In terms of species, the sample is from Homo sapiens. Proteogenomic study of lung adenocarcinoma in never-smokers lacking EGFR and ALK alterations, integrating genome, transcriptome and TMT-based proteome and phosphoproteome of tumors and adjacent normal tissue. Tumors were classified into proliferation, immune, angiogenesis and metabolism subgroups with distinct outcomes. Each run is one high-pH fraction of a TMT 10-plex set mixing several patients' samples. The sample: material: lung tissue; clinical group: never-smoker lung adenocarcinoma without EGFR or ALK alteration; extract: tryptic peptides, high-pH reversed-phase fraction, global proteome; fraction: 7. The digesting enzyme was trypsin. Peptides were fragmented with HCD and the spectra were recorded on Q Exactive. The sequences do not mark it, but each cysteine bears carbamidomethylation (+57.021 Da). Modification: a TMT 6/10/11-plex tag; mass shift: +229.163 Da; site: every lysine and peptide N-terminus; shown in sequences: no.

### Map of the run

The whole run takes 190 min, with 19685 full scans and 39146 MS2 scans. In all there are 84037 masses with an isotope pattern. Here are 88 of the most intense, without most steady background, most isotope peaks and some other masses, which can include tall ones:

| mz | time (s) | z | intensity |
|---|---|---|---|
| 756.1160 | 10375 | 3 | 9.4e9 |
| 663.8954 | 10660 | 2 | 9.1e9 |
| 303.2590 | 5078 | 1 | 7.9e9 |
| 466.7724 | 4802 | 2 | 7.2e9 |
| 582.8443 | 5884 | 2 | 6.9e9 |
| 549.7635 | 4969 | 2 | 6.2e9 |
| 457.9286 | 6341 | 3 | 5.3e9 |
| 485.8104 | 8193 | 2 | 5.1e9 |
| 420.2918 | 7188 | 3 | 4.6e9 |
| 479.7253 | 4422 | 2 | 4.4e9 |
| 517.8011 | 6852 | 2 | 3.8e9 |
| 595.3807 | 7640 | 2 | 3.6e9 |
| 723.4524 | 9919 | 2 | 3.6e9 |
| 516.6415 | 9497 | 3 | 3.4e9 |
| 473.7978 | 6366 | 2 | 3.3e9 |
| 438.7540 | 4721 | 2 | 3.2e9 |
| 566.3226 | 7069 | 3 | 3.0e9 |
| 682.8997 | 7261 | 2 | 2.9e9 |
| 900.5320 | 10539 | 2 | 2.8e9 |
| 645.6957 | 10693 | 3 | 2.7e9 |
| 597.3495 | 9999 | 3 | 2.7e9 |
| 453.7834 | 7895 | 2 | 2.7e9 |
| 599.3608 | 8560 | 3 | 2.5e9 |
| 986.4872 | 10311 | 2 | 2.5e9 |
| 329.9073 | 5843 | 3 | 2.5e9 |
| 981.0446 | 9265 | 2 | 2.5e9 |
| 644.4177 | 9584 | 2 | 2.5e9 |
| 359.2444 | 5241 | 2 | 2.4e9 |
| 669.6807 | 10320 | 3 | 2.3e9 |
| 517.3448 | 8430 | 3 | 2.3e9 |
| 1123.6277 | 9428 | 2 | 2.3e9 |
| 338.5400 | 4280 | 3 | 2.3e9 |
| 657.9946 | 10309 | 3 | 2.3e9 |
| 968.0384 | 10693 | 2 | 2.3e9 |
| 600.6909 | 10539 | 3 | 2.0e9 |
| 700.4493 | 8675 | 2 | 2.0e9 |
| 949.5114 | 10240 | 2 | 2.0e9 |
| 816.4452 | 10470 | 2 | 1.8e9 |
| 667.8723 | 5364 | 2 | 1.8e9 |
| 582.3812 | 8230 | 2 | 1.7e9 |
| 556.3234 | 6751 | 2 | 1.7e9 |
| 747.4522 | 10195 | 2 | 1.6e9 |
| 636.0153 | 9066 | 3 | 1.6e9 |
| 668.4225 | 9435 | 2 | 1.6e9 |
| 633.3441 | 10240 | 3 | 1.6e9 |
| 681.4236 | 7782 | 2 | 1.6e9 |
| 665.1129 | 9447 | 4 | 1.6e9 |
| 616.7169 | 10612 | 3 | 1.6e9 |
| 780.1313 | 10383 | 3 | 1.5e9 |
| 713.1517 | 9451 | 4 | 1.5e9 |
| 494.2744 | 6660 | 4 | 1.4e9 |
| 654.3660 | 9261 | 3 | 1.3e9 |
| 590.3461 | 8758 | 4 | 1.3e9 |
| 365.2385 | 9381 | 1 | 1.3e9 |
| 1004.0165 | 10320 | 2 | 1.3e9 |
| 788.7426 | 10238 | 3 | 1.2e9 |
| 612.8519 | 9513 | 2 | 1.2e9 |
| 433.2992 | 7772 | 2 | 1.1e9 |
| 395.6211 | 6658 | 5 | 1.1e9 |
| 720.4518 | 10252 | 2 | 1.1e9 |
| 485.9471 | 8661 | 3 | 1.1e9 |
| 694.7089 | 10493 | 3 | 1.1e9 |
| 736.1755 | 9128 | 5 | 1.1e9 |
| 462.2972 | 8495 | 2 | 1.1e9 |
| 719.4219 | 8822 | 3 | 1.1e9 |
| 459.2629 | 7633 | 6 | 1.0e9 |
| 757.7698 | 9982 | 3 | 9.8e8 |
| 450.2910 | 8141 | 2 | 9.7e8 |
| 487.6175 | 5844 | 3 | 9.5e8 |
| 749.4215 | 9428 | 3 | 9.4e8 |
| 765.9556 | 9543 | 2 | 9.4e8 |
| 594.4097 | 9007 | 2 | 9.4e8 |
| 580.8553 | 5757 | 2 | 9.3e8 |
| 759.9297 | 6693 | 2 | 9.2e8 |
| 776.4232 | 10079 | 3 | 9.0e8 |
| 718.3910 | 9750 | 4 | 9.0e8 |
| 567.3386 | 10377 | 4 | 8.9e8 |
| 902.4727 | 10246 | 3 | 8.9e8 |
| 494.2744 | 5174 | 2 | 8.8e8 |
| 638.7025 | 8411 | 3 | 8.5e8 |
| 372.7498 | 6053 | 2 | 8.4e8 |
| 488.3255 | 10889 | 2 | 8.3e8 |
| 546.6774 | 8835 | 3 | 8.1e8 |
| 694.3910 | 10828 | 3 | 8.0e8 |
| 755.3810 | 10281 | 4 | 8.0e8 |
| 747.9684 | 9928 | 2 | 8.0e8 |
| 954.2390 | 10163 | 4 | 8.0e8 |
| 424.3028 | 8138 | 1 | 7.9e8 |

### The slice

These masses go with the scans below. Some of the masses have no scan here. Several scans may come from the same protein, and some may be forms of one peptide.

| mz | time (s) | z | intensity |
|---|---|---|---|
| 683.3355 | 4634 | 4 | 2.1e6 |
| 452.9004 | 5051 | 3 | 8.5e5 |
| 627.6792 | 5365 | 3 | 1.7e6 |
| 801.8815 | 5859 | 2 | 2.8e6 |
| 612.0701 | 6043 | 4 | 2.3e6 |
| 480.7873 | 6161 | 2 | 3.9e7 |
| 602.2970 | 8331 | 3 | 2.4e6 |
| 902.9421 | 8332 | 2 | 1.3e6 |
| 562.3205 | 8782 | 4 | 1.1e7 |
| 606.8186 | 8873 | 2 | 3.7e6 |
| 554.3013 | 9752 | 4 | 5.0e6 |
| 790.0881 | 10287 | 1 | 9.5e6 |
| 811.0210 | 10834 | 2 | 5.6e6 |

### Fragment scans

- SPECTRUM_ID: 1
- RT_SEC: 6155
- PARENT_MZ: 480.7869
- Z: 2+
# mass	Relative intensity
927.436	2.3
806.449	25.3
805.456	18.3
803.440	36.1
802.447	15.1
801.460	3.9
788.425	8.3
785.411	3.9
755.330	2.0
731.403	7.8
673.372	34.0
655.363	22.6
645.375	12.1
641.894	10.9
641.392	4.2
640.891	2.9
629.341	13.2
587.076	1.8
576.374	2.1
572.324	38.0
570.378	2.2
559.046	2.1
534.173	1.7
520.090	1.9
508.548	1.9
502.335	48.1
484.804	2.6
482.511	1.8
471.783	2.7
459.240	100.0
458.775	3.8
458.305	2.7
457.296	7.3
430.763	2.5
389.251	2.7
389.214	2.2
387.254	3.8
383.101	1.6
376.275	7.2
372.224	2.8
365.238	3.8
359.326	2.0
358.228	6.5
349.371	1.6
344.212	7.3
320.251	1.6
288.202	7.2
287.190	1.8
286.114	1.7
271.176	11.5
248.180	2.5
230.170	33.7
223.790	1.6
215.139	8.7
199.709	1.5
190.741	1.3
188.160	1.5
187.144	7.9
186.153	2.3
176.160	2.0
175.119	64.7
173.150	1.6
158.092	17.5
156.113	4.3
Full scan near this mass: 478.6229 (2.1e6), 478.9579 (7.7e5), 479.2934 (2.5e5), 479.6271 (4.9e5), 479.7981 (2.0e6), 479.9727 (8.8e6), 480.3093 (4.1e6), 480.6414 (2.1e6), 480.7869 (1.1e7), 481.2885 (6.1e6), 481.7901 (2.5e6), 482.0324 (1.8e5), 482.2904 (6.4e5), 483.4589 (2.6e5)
Annotated peaks:
* 175.119 = y1
* 288.202 = y2
* 389.251 = y3
* 502.335 = y4
* 287.190 = b1
* 344.212 = b2
* 459.240 = b3
* 572.324 = b4
* 673.372 = b5
* 158.092 = y1-NH3
* 271.176 = y2-NH3
* 372.224 = y3-NH3
* 655.363 = b5-H2O
* 645.375 = a5
* 471.783 = parent-H2O(2+)
* 187.144 = internal IT-CO
* 215.139 = internal IT
* 230.170 = cleaved tag
Candidates, best first:
1. GGDITLR [0.99]
Source protein: Protein NDRG2 (NDRG2, Q9UN36)

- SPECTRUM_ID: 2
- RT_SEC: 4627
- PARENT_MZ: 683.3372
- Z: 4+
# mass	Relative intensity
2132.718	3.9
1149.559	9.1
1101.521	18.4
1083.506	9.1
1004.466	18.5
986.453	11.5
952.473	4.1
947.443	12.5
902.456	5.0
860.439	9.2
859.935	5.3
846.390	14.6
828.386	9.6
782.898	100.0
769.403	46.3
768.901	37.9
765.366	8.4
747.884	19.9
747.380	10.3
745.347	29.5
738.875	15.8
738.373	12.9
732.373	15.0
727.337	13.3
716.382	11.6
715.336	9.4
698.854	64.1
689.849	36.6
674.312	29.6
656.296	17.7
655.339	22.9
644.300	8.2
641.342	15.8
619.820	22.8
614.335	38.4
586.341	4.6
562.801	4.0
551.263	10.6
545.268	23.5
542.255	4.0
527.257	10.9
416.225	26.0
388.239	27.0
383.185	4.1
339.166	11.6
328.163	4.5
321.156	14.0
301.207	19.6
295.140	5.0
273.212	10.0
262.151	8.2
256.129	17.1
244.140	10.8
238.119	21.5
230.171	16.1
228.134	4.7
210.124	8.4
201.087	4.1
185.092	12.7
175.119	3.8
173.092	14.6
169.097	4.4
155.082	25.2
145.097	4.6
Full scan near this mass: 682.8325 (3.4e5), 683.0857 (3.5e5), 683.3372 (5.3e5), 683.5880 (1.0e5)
Annotated peaks:
* 175.119 = y1
* 262.151 = y2
* 301.207 = b1
* 388.239 = b2
* 614.335 = b4
* 562.801 = b8(2+)
* 619.820 = b9(2+)
* 655.339 = b10(2+)
* 698.854 = b11(2+)
* 747.380 = b12(2+)
* 782.898 = b13(2+)
* 859.935 = b15(2+)
* 244.140 = y2-H2O
* 416.225 = y4-CH4SO
* 545.268 = y5-CH4SO
* 674.312 = y6-CH4SO
* 745.347 = y7-CH4SO
* 846.390 = y8-CH4SO
* 947.443 = y9-CH4SO
* 1004.466 = y10-CH4SO
* 1101.521 = y11-CH4SO
* 689.849 = b11-H2O(2+)
* 738.373 = b12-H2O(2+)
* 952.473 = b17-NH3(2+)
* 273.212 = a1
* 586.341 = a4
* 238.119 = internal ASP-H2O
* 256.129 = internal ASP
* 230.171 = cleaved tag
* 738.875 = b12-H2O(2+) 13C
* 747.884 = b12(2+) 13C
* 860.439 = b15(2+) 13C
Candidates, best first:
1. ASPEPQRENASPAPGTTAEEAM(+15.99)SR selected as M+1 [0.80]
2. ASPEPQRENASPAP(+15.99)GTTAEEAMSR selected as M+1 [0.10]
The peaks do not settle the modification site.
Source protein: Large proline-rich protein BAG6 (BAG6, P46379)

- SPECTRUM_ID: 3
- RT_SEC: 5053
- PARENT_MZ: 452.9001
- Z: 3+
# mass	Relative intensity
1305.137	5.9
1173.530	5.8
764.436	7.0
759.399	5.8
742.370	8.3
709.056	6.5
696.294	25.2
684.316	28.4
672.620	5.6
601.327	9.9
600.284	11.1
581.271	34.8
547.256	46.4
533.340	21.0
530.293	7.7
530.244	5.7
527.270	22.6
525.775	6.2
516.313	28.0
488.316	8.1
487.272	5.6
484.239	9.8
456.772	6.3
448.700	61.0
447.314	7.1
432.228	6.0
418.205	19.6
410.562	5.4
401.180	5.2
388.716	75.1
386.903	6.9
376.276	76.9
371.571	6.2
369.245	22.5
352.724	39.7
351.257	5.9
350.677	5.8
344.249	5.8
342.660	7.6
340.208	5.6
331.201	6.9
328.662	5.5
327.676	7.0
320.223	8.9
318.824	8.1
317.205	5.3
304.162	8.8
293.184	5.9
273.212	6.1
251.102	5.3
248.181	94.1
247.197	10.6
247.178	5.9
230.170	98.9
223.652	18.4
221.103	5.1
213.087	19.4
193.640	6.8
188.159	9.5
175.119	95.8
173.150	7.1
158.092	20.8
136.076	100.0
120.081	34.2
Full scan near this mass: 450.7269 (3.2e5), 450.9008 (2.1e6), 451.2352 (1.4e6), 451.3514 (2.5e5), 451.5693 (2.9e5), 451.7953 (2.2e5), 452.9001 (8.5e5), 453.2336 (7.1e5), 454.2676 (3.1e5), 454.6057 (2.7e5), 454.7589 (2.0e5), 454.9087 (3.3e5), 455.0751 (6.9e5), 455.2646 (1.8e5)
Annotated peaks:
* 175.119 = y1
* 304.162 = y2
* 418.205 = y3
* 581.271 = y4
* 696.294 = y5
* 193.640 = b1(2+)
* 533.340 = b2
* 331.201 = b3(2+)
* 388.716 = b4(2+)
* 527.270 = b6(2+)
* 158.092 = y1-NH3
* 401.180 = y3-NH3
* 516.313 = b2-NH3
* 759.399 = b4-NH3
* 120.081 = F immonium
* 136.076 = Y immonium
* 230.170 = cleaved tag
Candidates, best first:
1. RFQDYNER [0.99]
Source protein: Cullin-9 (CUL9, Q8IWT3)

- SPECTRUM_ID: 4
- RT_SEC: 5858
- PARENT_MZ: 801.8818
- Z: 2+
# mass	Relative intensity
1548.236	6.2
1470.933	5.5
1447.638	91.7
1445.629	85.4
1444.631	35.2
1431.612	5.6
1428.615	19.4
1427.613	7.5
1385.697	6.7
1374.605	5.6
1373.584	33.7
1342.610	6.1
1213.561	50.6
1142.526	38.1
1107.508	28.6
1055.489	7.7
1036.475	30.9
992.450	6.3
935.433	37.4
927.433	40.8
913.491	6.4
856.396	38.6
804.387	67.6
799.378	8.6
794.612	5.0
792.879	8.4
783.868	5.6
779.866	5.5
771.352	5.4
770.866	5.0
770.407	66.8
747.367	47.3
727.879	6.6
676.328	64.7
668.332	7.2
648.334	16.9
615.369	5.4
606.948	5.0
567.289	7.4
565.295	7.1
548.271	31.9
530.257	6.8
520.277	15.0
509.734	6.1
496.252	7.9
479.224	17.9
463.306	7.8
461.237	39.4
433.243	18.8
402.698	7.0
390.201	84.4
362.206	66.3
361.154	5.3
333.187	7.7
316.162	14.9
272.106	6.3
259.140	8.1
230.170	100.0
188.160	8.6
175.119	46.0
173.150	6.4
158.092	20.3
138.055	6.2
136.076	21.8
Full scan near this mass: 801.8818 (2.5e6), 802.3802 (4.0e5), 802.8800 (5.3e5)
Annotated peaks:
* 175.119 = y1
* 333.187 = y3
* 496.252 = y4
* 567.289 = y5
* 668.332 = y6
* 799.378 = y7
* 856.396 = y8
* 927.433 = y9
* 1055.489 = y10
* 1142.526 = y11
* 1213.561 = y12
* 390.201 = b1
* 461.237 = b2
* 548.271 = b3
* 676.328 = b4
* 747.367 = b5
* 804.387 = b6
* 935.433 = b7
* 1036.475 = b8
* 1107.508 = b9
* 158.092 = y1-NH3
* 259.140 = y2-NH3
* 316.162 = y3-NH3
* 479.224 = y4-NH3
* 530.257 = b3-H2O
* 362.206 = a1
* 433.243 = a2
* 520.277 = a3
* 648.334 = a4
* 792.879 = parent-H2O(2+)
* 361.154 = internal AGMT
* 136.076 = Y immonium
* 230.170 = cleaved tag
Candidates, best first:
1. CASQAGMTAYGTR [0.99]
Source protein: Calponin-3 (CNN3, Q15417)

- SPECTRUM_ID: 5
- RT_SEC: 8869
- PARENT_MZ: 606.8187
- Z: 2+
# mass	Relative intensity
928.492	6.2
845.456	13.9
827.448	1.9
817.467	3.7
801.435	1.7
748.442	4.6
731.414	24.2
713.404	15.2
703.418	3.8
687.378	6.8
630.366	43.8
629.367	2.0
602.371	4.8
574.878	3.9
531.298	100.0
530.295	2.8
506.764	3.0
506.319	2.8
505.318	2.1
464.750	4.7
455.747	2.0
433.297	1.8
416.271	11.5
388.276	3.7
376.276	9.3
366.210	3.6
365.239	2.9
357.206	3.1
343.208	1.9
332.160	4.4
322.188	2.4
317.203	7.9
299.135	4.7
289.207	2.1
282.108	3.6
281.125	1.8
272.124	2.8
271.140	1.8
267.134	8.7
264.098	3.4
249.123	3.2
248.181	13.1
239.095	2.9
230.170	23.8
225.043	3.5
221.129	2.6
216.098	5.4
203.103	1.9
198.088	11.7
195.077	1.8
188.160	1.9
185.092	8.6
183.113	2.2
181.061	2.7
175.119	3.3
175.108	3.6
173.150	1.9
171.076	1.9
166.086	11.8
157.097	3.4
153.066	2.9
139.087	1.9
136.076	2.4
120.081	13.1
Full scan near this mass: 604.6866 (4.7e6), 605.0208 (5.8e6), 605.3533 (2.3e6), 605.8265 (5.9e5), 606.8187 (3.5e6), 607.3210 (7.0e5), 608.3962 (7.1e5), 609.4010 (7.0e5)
Annotated peaks:
* 166.086 = y1
* 267.134 = y2
* 317.203 = b1
* 416.271 = b2
* 531.298 = b3
* 630.366 = b4
* 731.414 = b5
* 845.456 = b6
* 249.123 = y2-H2O
* 713.404 = b5-H2O
* 827.448 = b6-H2O
* 928.492 = b7-H2O
* 289.207 = a1
* 388.276 = a2
* 602.371 = a4
* 703.418 = a5
* 817.467 = a6
* 175.108 = internal TT-CO
* 185.092 = internal TT-H2O
* 198.088 = internal TN-H2O
* 203.103 = internal TT
* 216.098 = internal TN
* 120.081 = F immonium
* 230.170 = cleaved tag
Candidates, best first:
1. SVDVTNTTF [0.99]
Source protein: Coatomer subunit epsilon (COPE, O14579)

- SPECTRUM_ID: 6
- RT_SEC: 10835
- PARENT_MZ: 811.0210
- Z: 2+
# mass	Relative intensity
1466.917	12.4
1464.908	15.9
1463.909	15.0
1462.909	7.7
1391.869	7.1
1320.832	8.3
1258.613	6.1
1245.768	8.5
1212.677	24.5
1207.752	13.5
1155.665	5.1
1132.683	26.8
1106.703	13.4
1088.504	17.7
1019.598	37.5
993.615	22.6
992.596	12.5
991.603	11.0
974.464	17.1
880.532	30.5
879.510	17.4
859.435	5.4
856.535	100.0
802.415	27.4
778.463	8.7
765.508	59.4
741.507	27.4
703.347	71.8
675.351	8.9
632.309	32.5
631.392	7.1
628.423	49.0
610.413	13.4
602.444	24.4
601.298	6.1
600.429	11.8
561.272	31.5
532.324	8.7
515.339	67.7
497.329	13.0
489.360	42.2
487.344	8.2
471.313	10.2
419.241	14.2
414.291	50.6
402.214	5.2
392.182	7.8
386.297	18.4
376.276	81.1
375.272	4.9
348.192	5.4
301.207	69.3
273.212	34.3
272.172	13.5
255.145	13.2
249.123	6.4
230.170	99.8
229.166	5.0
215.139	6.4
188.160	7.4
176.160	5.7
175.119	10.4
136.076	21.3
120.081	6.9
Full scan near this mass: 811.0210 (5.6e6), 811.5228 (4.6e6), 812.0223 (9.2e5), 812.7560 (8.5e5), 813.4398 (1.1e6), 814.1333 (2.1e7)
Annotated peaks:
* 376.276 = y1
* 489.360 = y2
* 602.444 = y3
* 765.508 = y4
* 880.532 = y5
* 993.615 = y6
* 1106.703 = y7
* 1207.752 = y8
* 1320.832 = y9
* 301.207 = b1
* 414.291 = b2
* 515.339 = b3
* 628.423 = b4
* 741.507 = b5
* 856.535 = b6
* 1019.598 = b7
* 1132.683 = b8
* 1245.768 = b9
* 497.329 = b3-H2O
* 610.413 = b4-H2O
* 273.212 = a1
* 386.297 = a2
* 487.344 = a3
* 600.429 = a4
* 991.603 = a7
* 215.139 = internal LT
* 392.182 = internal LDY
* 136.076 = Y immonium
* 230.170 = cleaved tag
Candidates, best first:
1. ALTLLDYLIK [0.80]
2. ALTLLDYLLK [0.20]
The sequence fits with Ile and with Leu.
Source protein: Epsin-2 (EPN2, O95208) (or a close relative)

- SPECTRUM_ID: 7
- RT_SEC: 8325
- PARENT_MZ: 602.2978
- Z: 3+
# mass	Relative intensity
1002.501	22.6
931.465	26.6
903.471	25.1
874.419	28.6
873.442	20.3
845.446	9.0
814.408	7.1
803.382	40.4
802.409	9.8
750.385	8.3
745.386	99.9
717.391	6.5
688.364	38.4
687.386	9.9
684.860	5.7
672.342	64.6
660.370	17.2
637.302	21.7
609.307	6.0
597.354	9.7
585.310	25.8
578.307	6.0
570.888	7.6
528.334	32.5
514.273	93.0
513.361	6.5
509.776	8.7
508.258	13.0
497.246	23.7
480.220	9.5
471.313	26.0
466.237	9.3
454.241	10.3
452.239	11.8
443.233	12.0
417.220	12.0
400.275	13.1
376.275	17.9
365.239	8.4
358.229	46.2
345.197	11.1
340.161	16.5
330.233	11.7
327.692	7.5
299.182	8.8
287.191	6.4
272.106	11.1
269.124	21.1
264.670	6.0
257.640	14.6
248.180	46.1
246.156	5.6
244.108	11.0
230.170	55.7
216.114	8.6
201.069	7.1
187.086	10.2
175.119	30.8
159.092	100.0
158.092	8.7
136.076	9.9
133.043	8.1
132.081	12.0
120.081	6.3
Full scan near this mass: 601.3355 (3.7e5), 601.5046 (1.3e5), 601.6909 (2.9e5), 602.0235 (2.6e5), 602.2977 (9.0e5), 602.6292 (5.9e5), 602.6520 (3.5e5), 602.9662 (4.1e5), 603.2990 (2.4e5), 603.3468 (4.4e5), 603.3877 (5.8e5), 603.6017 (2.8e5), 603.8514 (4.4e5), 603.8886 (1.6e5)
Annotated peaks:
* 175.119 = y1
* 246.156 = y2
* 417.220 = y4
* 514.273 = y5
* 257.640 = y5(2+)
* 585.310 = y6
* 672.342 = y7
* 803.382 = y8
* 874.419 = y9
* 358.229 = b1
* 471.313 = b2
* 528.334 = b3
* 688.364 = b4
* 745.386 = b5
* 931.465 = b6
* 1002.501 = b7
* 158.092 = y1-NH3
* 497.246 = y5-NH3
* 330.233 = a1
* 660.370 = a4
* 717.391 = a5
* 903.471 = a6
* 216.114 = internal GW-CO
* 244.108 = internal GW
* 269.124 = internal PGN
* 340.161 = internal APGN
* 133.043 = C(cam) immonium
* 159.092 = W immonium
* 230.170 = cleaved tag
Candidates, best first:
1. QLGCGWAMSAPGNAR [0.99]
Source protein: Scavenger receptor cysteine-rich domain-containing protein DMBT1 (DMBT1, Q9UGM3)

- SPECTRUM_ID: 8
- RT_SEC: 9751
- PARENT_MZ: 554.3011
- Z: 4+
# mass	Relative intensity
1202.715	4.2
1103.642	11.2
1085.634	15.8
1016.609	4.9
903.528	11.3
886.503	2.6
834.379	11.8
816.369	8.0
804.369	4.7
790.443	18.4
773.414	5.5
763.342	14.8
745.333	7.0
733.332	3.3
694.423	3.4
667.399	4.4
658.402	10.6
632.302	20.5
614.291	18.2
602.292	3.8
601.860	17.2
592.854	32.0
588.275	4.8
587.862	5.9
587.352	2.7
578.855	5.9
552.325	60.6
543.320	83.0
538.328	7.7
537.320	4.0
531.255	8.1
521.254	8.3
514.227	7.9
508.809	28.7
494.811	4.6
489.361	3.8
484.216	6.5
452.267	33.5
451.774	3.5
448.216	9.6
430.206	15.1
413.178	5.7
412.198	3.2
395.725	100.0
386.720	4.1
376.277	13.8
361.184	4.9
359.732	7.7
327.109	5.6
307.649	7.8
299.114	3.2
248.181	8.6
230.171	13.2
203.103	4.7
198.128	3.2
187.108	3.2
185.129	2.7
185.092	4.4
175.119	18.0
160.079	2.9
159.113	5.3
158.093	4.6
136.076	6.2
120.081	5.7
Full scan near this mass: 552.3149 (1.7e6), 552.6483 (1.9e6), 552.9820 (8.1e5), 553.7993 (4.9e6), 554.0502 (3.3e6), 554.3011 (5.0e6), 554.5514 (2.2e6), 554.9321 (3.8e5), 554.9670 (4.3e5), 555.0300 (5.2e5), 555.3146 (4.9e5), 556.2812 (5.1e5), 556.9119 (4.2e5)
Annotated peaks:
* 175.119 = y1
* 361.184 = y3
* 448.216 = y4
* 790.443 = b5
* 395.725 = b5(2+)
* 903.528 = b6
* 452.267 = b6(2+)
* 1016.609 = b7
* 508.809 = b7(2+)
* 1103.642 = b8
* 552.325 = b8(2+)
* 1202.715 = b9
* 601.860 = b9(2+)
* 658.402 = b10(2+)
* 158.093 = y1-NH3
* 430.206 = y4-H2O
* 763.342 = y7-CH4SO
* 834.379 = y8-CH4SO
* 587.352 = b3-NH3
* 773.414 = b5-NH3
* 386.720 = b5-H2O(2+)
* 886.503 = b6-NH3
* 1085.634 = b8-H2O
* 543.320 = b8-H2O(2+)
* 592.854 = b9-H2O(2+)
* 159.113 = internal SV-CO
* 185.129 = internal LA
* 187.108 = internal SV
* 120.081 = F immonium
* 230.171 = cleaved tag
Candidates, best first:
1. RFAADIISVLAM(+15.99)TMSGER selected as M+1 [0.75]
2. RFAADIISVLAMTM(+15.99)SGER selected as M+1 [0.15]
The peaks do not settle the modification site.
Source protein: 26S proteasome non-ATPase regulatory subunit 2 (PSMD2, Q13200)

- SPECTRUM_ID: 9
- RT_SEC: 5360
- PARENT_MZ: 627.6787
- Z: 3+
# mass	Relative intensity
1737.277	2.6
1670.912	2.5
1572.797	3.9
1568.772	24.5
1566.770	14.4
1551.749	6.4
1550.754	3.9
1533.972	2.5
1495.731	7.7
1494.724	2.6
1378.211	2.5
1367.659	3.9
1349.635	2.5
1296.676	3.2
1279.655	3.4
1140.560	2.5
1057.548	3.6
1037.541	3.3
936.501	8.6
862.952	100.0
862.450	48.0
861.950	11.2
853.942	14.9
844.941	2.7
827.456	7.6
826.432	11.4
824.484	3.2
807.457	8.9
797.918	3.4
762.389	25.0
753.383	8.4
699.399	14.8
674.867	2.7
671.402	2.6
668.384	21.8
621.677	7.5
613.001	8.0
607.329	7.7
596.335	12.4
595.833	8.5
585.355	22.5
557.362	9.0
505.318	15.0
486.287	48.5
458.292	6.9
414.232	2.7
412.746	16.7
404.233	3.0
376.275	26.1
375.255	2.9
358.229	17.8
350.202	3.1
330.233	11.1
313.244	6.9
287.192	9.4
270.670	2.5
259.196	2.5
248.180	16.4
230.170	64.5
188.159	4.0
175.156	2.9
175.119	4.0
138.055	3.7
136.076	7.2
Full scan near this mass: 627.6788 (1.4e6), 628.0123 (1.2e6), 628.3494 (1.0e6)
Annotated peaks:
* 376.275 = y1
* 505.318 = y2
* 668.384 = y3
* 824.484 = y4
* 412.746 = y4(2+)
* 1296.676 = y8
* 797.918 = y11(2+)
* 287.192 = b1
* 358.229 = b2
* 486.287 = b3
* 585.355 = b4
* 699.399 = b5
* 827.456 = b6
* 1057.548 = b8
* 607.329 = b9(2+)
* 753.383 = b11(2+)
* 807.457 = y4-NH3
* 404.233 = y4-NH3(2+)
* 936.501 = y5-NH3
* 1037.541 = y6-NH3
* 1279.655 = y8-NH3
* 259.196 = a1
* 330.233 = a2
* 458.292 = a3
* 557.362 = a4
* 671.402 = a5
* 621.677 = parent-H2O(3+)
* 136.076 = Y immonium
* 230.170 = cleaved tag
Candidates, best first:
1. GAQVNQTERYEK [0.99]
Source protein: Breast cancer anti-estrogen resistance protein 3 (BCAR3, O75815)

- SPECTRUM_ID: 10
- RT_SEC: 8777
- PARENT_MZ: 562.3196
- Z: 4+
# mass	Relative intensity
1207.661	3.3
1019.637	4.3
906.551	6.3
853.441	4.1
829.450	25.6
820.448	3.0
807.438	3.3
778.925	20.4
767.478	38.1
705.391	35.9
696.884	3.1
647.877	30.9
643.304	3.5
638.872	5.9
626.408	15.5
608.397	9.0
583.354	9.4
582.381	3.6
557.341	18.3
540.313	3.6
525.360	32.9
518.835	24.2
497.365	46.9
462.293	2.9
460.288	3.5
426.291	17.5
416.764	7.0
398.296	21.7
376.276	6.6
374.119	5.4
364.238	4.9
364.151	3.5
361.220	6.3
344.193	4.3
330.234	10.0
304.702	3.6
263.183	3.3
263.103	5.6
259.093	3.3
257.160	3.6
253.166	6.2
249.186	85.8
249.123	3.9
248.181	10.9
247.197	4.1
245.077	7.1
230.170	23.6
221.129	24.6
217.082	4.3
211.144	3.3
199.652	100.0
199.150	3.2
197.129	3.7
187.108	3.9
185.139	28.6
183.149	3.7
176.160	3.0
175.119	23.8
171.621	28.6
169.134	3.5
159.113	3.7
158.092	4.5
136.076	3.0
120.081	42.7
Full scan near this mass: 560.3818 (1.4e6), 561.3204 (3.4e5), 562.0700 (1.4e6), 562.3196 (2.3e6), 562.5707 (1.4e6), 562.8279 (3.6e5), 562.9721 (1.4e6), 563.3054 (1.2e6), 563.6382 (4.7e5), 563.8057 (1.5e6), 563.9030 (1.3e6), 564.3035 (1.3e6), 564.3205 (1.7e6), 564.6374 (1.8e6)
Annotated peaks:
* 175.119 = y1
* 361.220 = y3
* 460.288 = y4
* 557.341 = y5
* 767.478 = y7
* 462.293 = y8(2+)
* 518.835 = y9(2+)
* 583.354 = y10(2+)
* 647.877 = y11(2+)
* 705.391 = y12(2+)
* 778.925 = y13(2+)
* 829.450 = y14(2+)
* 158.092 = y1-NH3
* 257.160 = y2-NH3
* 344.193 = y3-NH3
* 540.313 = y5-NH3
* 906.551 = y8-NH3
* 1019.637 = y9-NH3
* 638.872 = y11-H2O(2+)
* 696.884 = y12-NH3(2+)
* 820.448 = y14-H2O(2+)
* 426.291 = b2-CH4SO
* 525.360 = b3-CH4SO
* 626.408 = b4-CH4SO
* 364.151 = internal TFD
* 374.119 = internal DEE
* 120.081 = F immonium
* 230.170 = cleaved tag
Candidates, best first:
1. M(+15.99)LVTFDEELRPLPVSVR [0.90]
Source protein: 26S proteasome non-ATPase regulatory subunit 2 (PSMD2, Q13200)

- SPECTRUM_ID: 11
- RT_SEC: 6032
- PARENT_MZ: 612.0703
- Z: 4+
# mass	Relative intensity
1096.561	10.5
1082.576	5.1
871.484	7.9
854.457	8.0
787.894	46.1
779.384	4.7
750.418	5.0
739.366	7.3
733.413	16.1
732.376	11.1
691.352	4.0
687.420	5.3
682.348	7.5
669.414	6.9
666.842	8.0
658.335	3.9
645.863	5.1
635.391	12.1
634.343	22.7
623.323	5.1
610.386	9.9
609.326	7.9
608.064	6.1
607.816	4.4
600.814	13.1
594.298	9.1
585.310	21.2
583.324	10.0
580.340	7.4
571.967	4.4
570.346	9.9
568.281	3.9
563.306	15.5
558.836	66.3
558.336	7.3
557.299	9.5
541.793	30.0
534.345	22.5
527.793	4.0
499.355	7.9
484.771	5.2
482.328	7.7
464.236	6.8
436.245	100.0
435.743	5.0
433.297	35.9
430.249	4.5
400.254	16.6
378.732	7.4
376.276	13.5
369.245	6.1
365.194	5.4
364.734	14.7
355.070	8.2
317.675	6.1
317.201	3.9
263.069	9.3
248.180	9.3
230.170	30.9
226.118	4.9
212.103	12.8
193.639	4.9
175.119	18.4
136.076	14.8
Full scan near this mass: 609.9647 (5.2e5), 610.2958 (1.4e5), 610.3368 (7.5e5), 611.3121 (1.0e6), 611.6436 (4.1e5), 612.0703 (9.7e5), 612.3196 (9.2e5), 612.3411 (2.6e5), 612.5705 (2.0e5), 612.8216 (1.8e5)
Annotated peaks:
* 175.119 = y1
* 585.310 = y5
* 732.376 = y6
* 557.299 = y9(2+)
* 600.814 = y10(2+)
* 682.348 = y11(2+)
* 739.366 = y12(2+)
* 787.894 = y13(2+)
* 193.639 = b1(2+)
* 499.355 = b2
* 378.732 = b4(2+)
* 871.484 = b5
* 436.245 = b5(2+)
* 484.771 = b6(2+)
* 1082.576 = b7
* 541.793 = b7(2+)
* 623.323 = b8(2+)
* 666.842 = b9(2+)
* 571.967 = b12(3+)
* 691.352 = b15(3+)
* 568.281 = y5-NH3
* 1096.561 = y9-NH3
* 482.328 = b2-NH3
* 610.386 = b3-NH3
* 854.457 = b5-NH3
* 607.816 = parent-NH3(4+)
* 212.103 = internal PN
* 226.118 = internal PQ
* 136.076 = Y immonium
* 230.170 = cleaved tag
* 608.064 = parent-NH3(4+) 13C
Candidates, best first:
1. RLQEDPNYSPQRFPNAQR [0.99]
Source protein: Large proline-rich protein BAG6 (BAG6, P46379)
Likely also present: SM(+15.99)VAVM(+15.99)DSDTTGK (3+, m/z 611.31): y1 376.276, y2 433.297, b2 464.236, y3 534.345, b3 563.306, b4 634.343, y4 635.391, b5 733.413, y5 750.418

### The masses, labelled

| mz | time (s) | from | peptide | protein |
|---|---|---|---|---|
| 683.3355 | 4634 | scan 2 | ASPEPQRENASPAPGTTAEEAM(+15.99)SR selected as M+1 (site uncertain) | BAG6 |
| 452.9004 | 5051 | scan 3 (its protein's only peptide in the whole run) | RFQDYNER | CUL9 (rests on one peptide) |
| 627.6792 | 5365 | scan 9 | GAQVNQTERYEK | BCAR3 |
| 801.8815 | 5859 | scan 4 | CASQAGMTAYGTR | CNN3 |
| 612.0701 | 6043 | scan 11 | RLQEDPNYSPQRFPNAQR | BAG6 |
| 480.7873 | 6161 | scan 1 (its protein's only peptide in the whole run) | GGDITLR | NDRG2 (rests on one peptide) |
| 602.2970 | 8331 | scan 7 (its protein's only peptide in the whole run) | QLGCGWAMSAPGNAR | DMBT1 (rests on one peptide) |
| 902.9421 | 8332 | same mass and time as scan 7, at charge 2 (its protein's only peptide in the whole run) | QLGCGWAMSAPGNAR | DMBT1 (rests on one peptide) |
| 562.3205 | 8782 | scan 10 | M(+15.99)LVTFDEELRPLPVSVR | PSMD2 |
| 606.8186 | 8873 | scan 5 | SVDVTNTTF | COPE |
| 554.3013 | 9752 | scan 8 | RFAADIISVLAM(+15.99)TMSGER selected as M+1 (site uncertain) | PSMD2 |
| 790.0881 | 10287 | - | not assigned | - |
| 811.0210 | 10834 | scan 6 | ALTLLDYLIK (I or L uncertain) | EPN2 (or a close relative) |

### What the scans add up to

- Scans 2 and 11: 2 peptides of Large proline-rich protein BAG6 (BAG6, P46379). These scans cover residues 963-986 and 1109-1126 of its 1132 residues.
- Scans 8 and 10: 2 peptides of 26S proteasome non-ATPase regulatory subunit 2 (PSMD2, Q13200). These scans cover residues 120-137 and 829-845 of its 908 residues.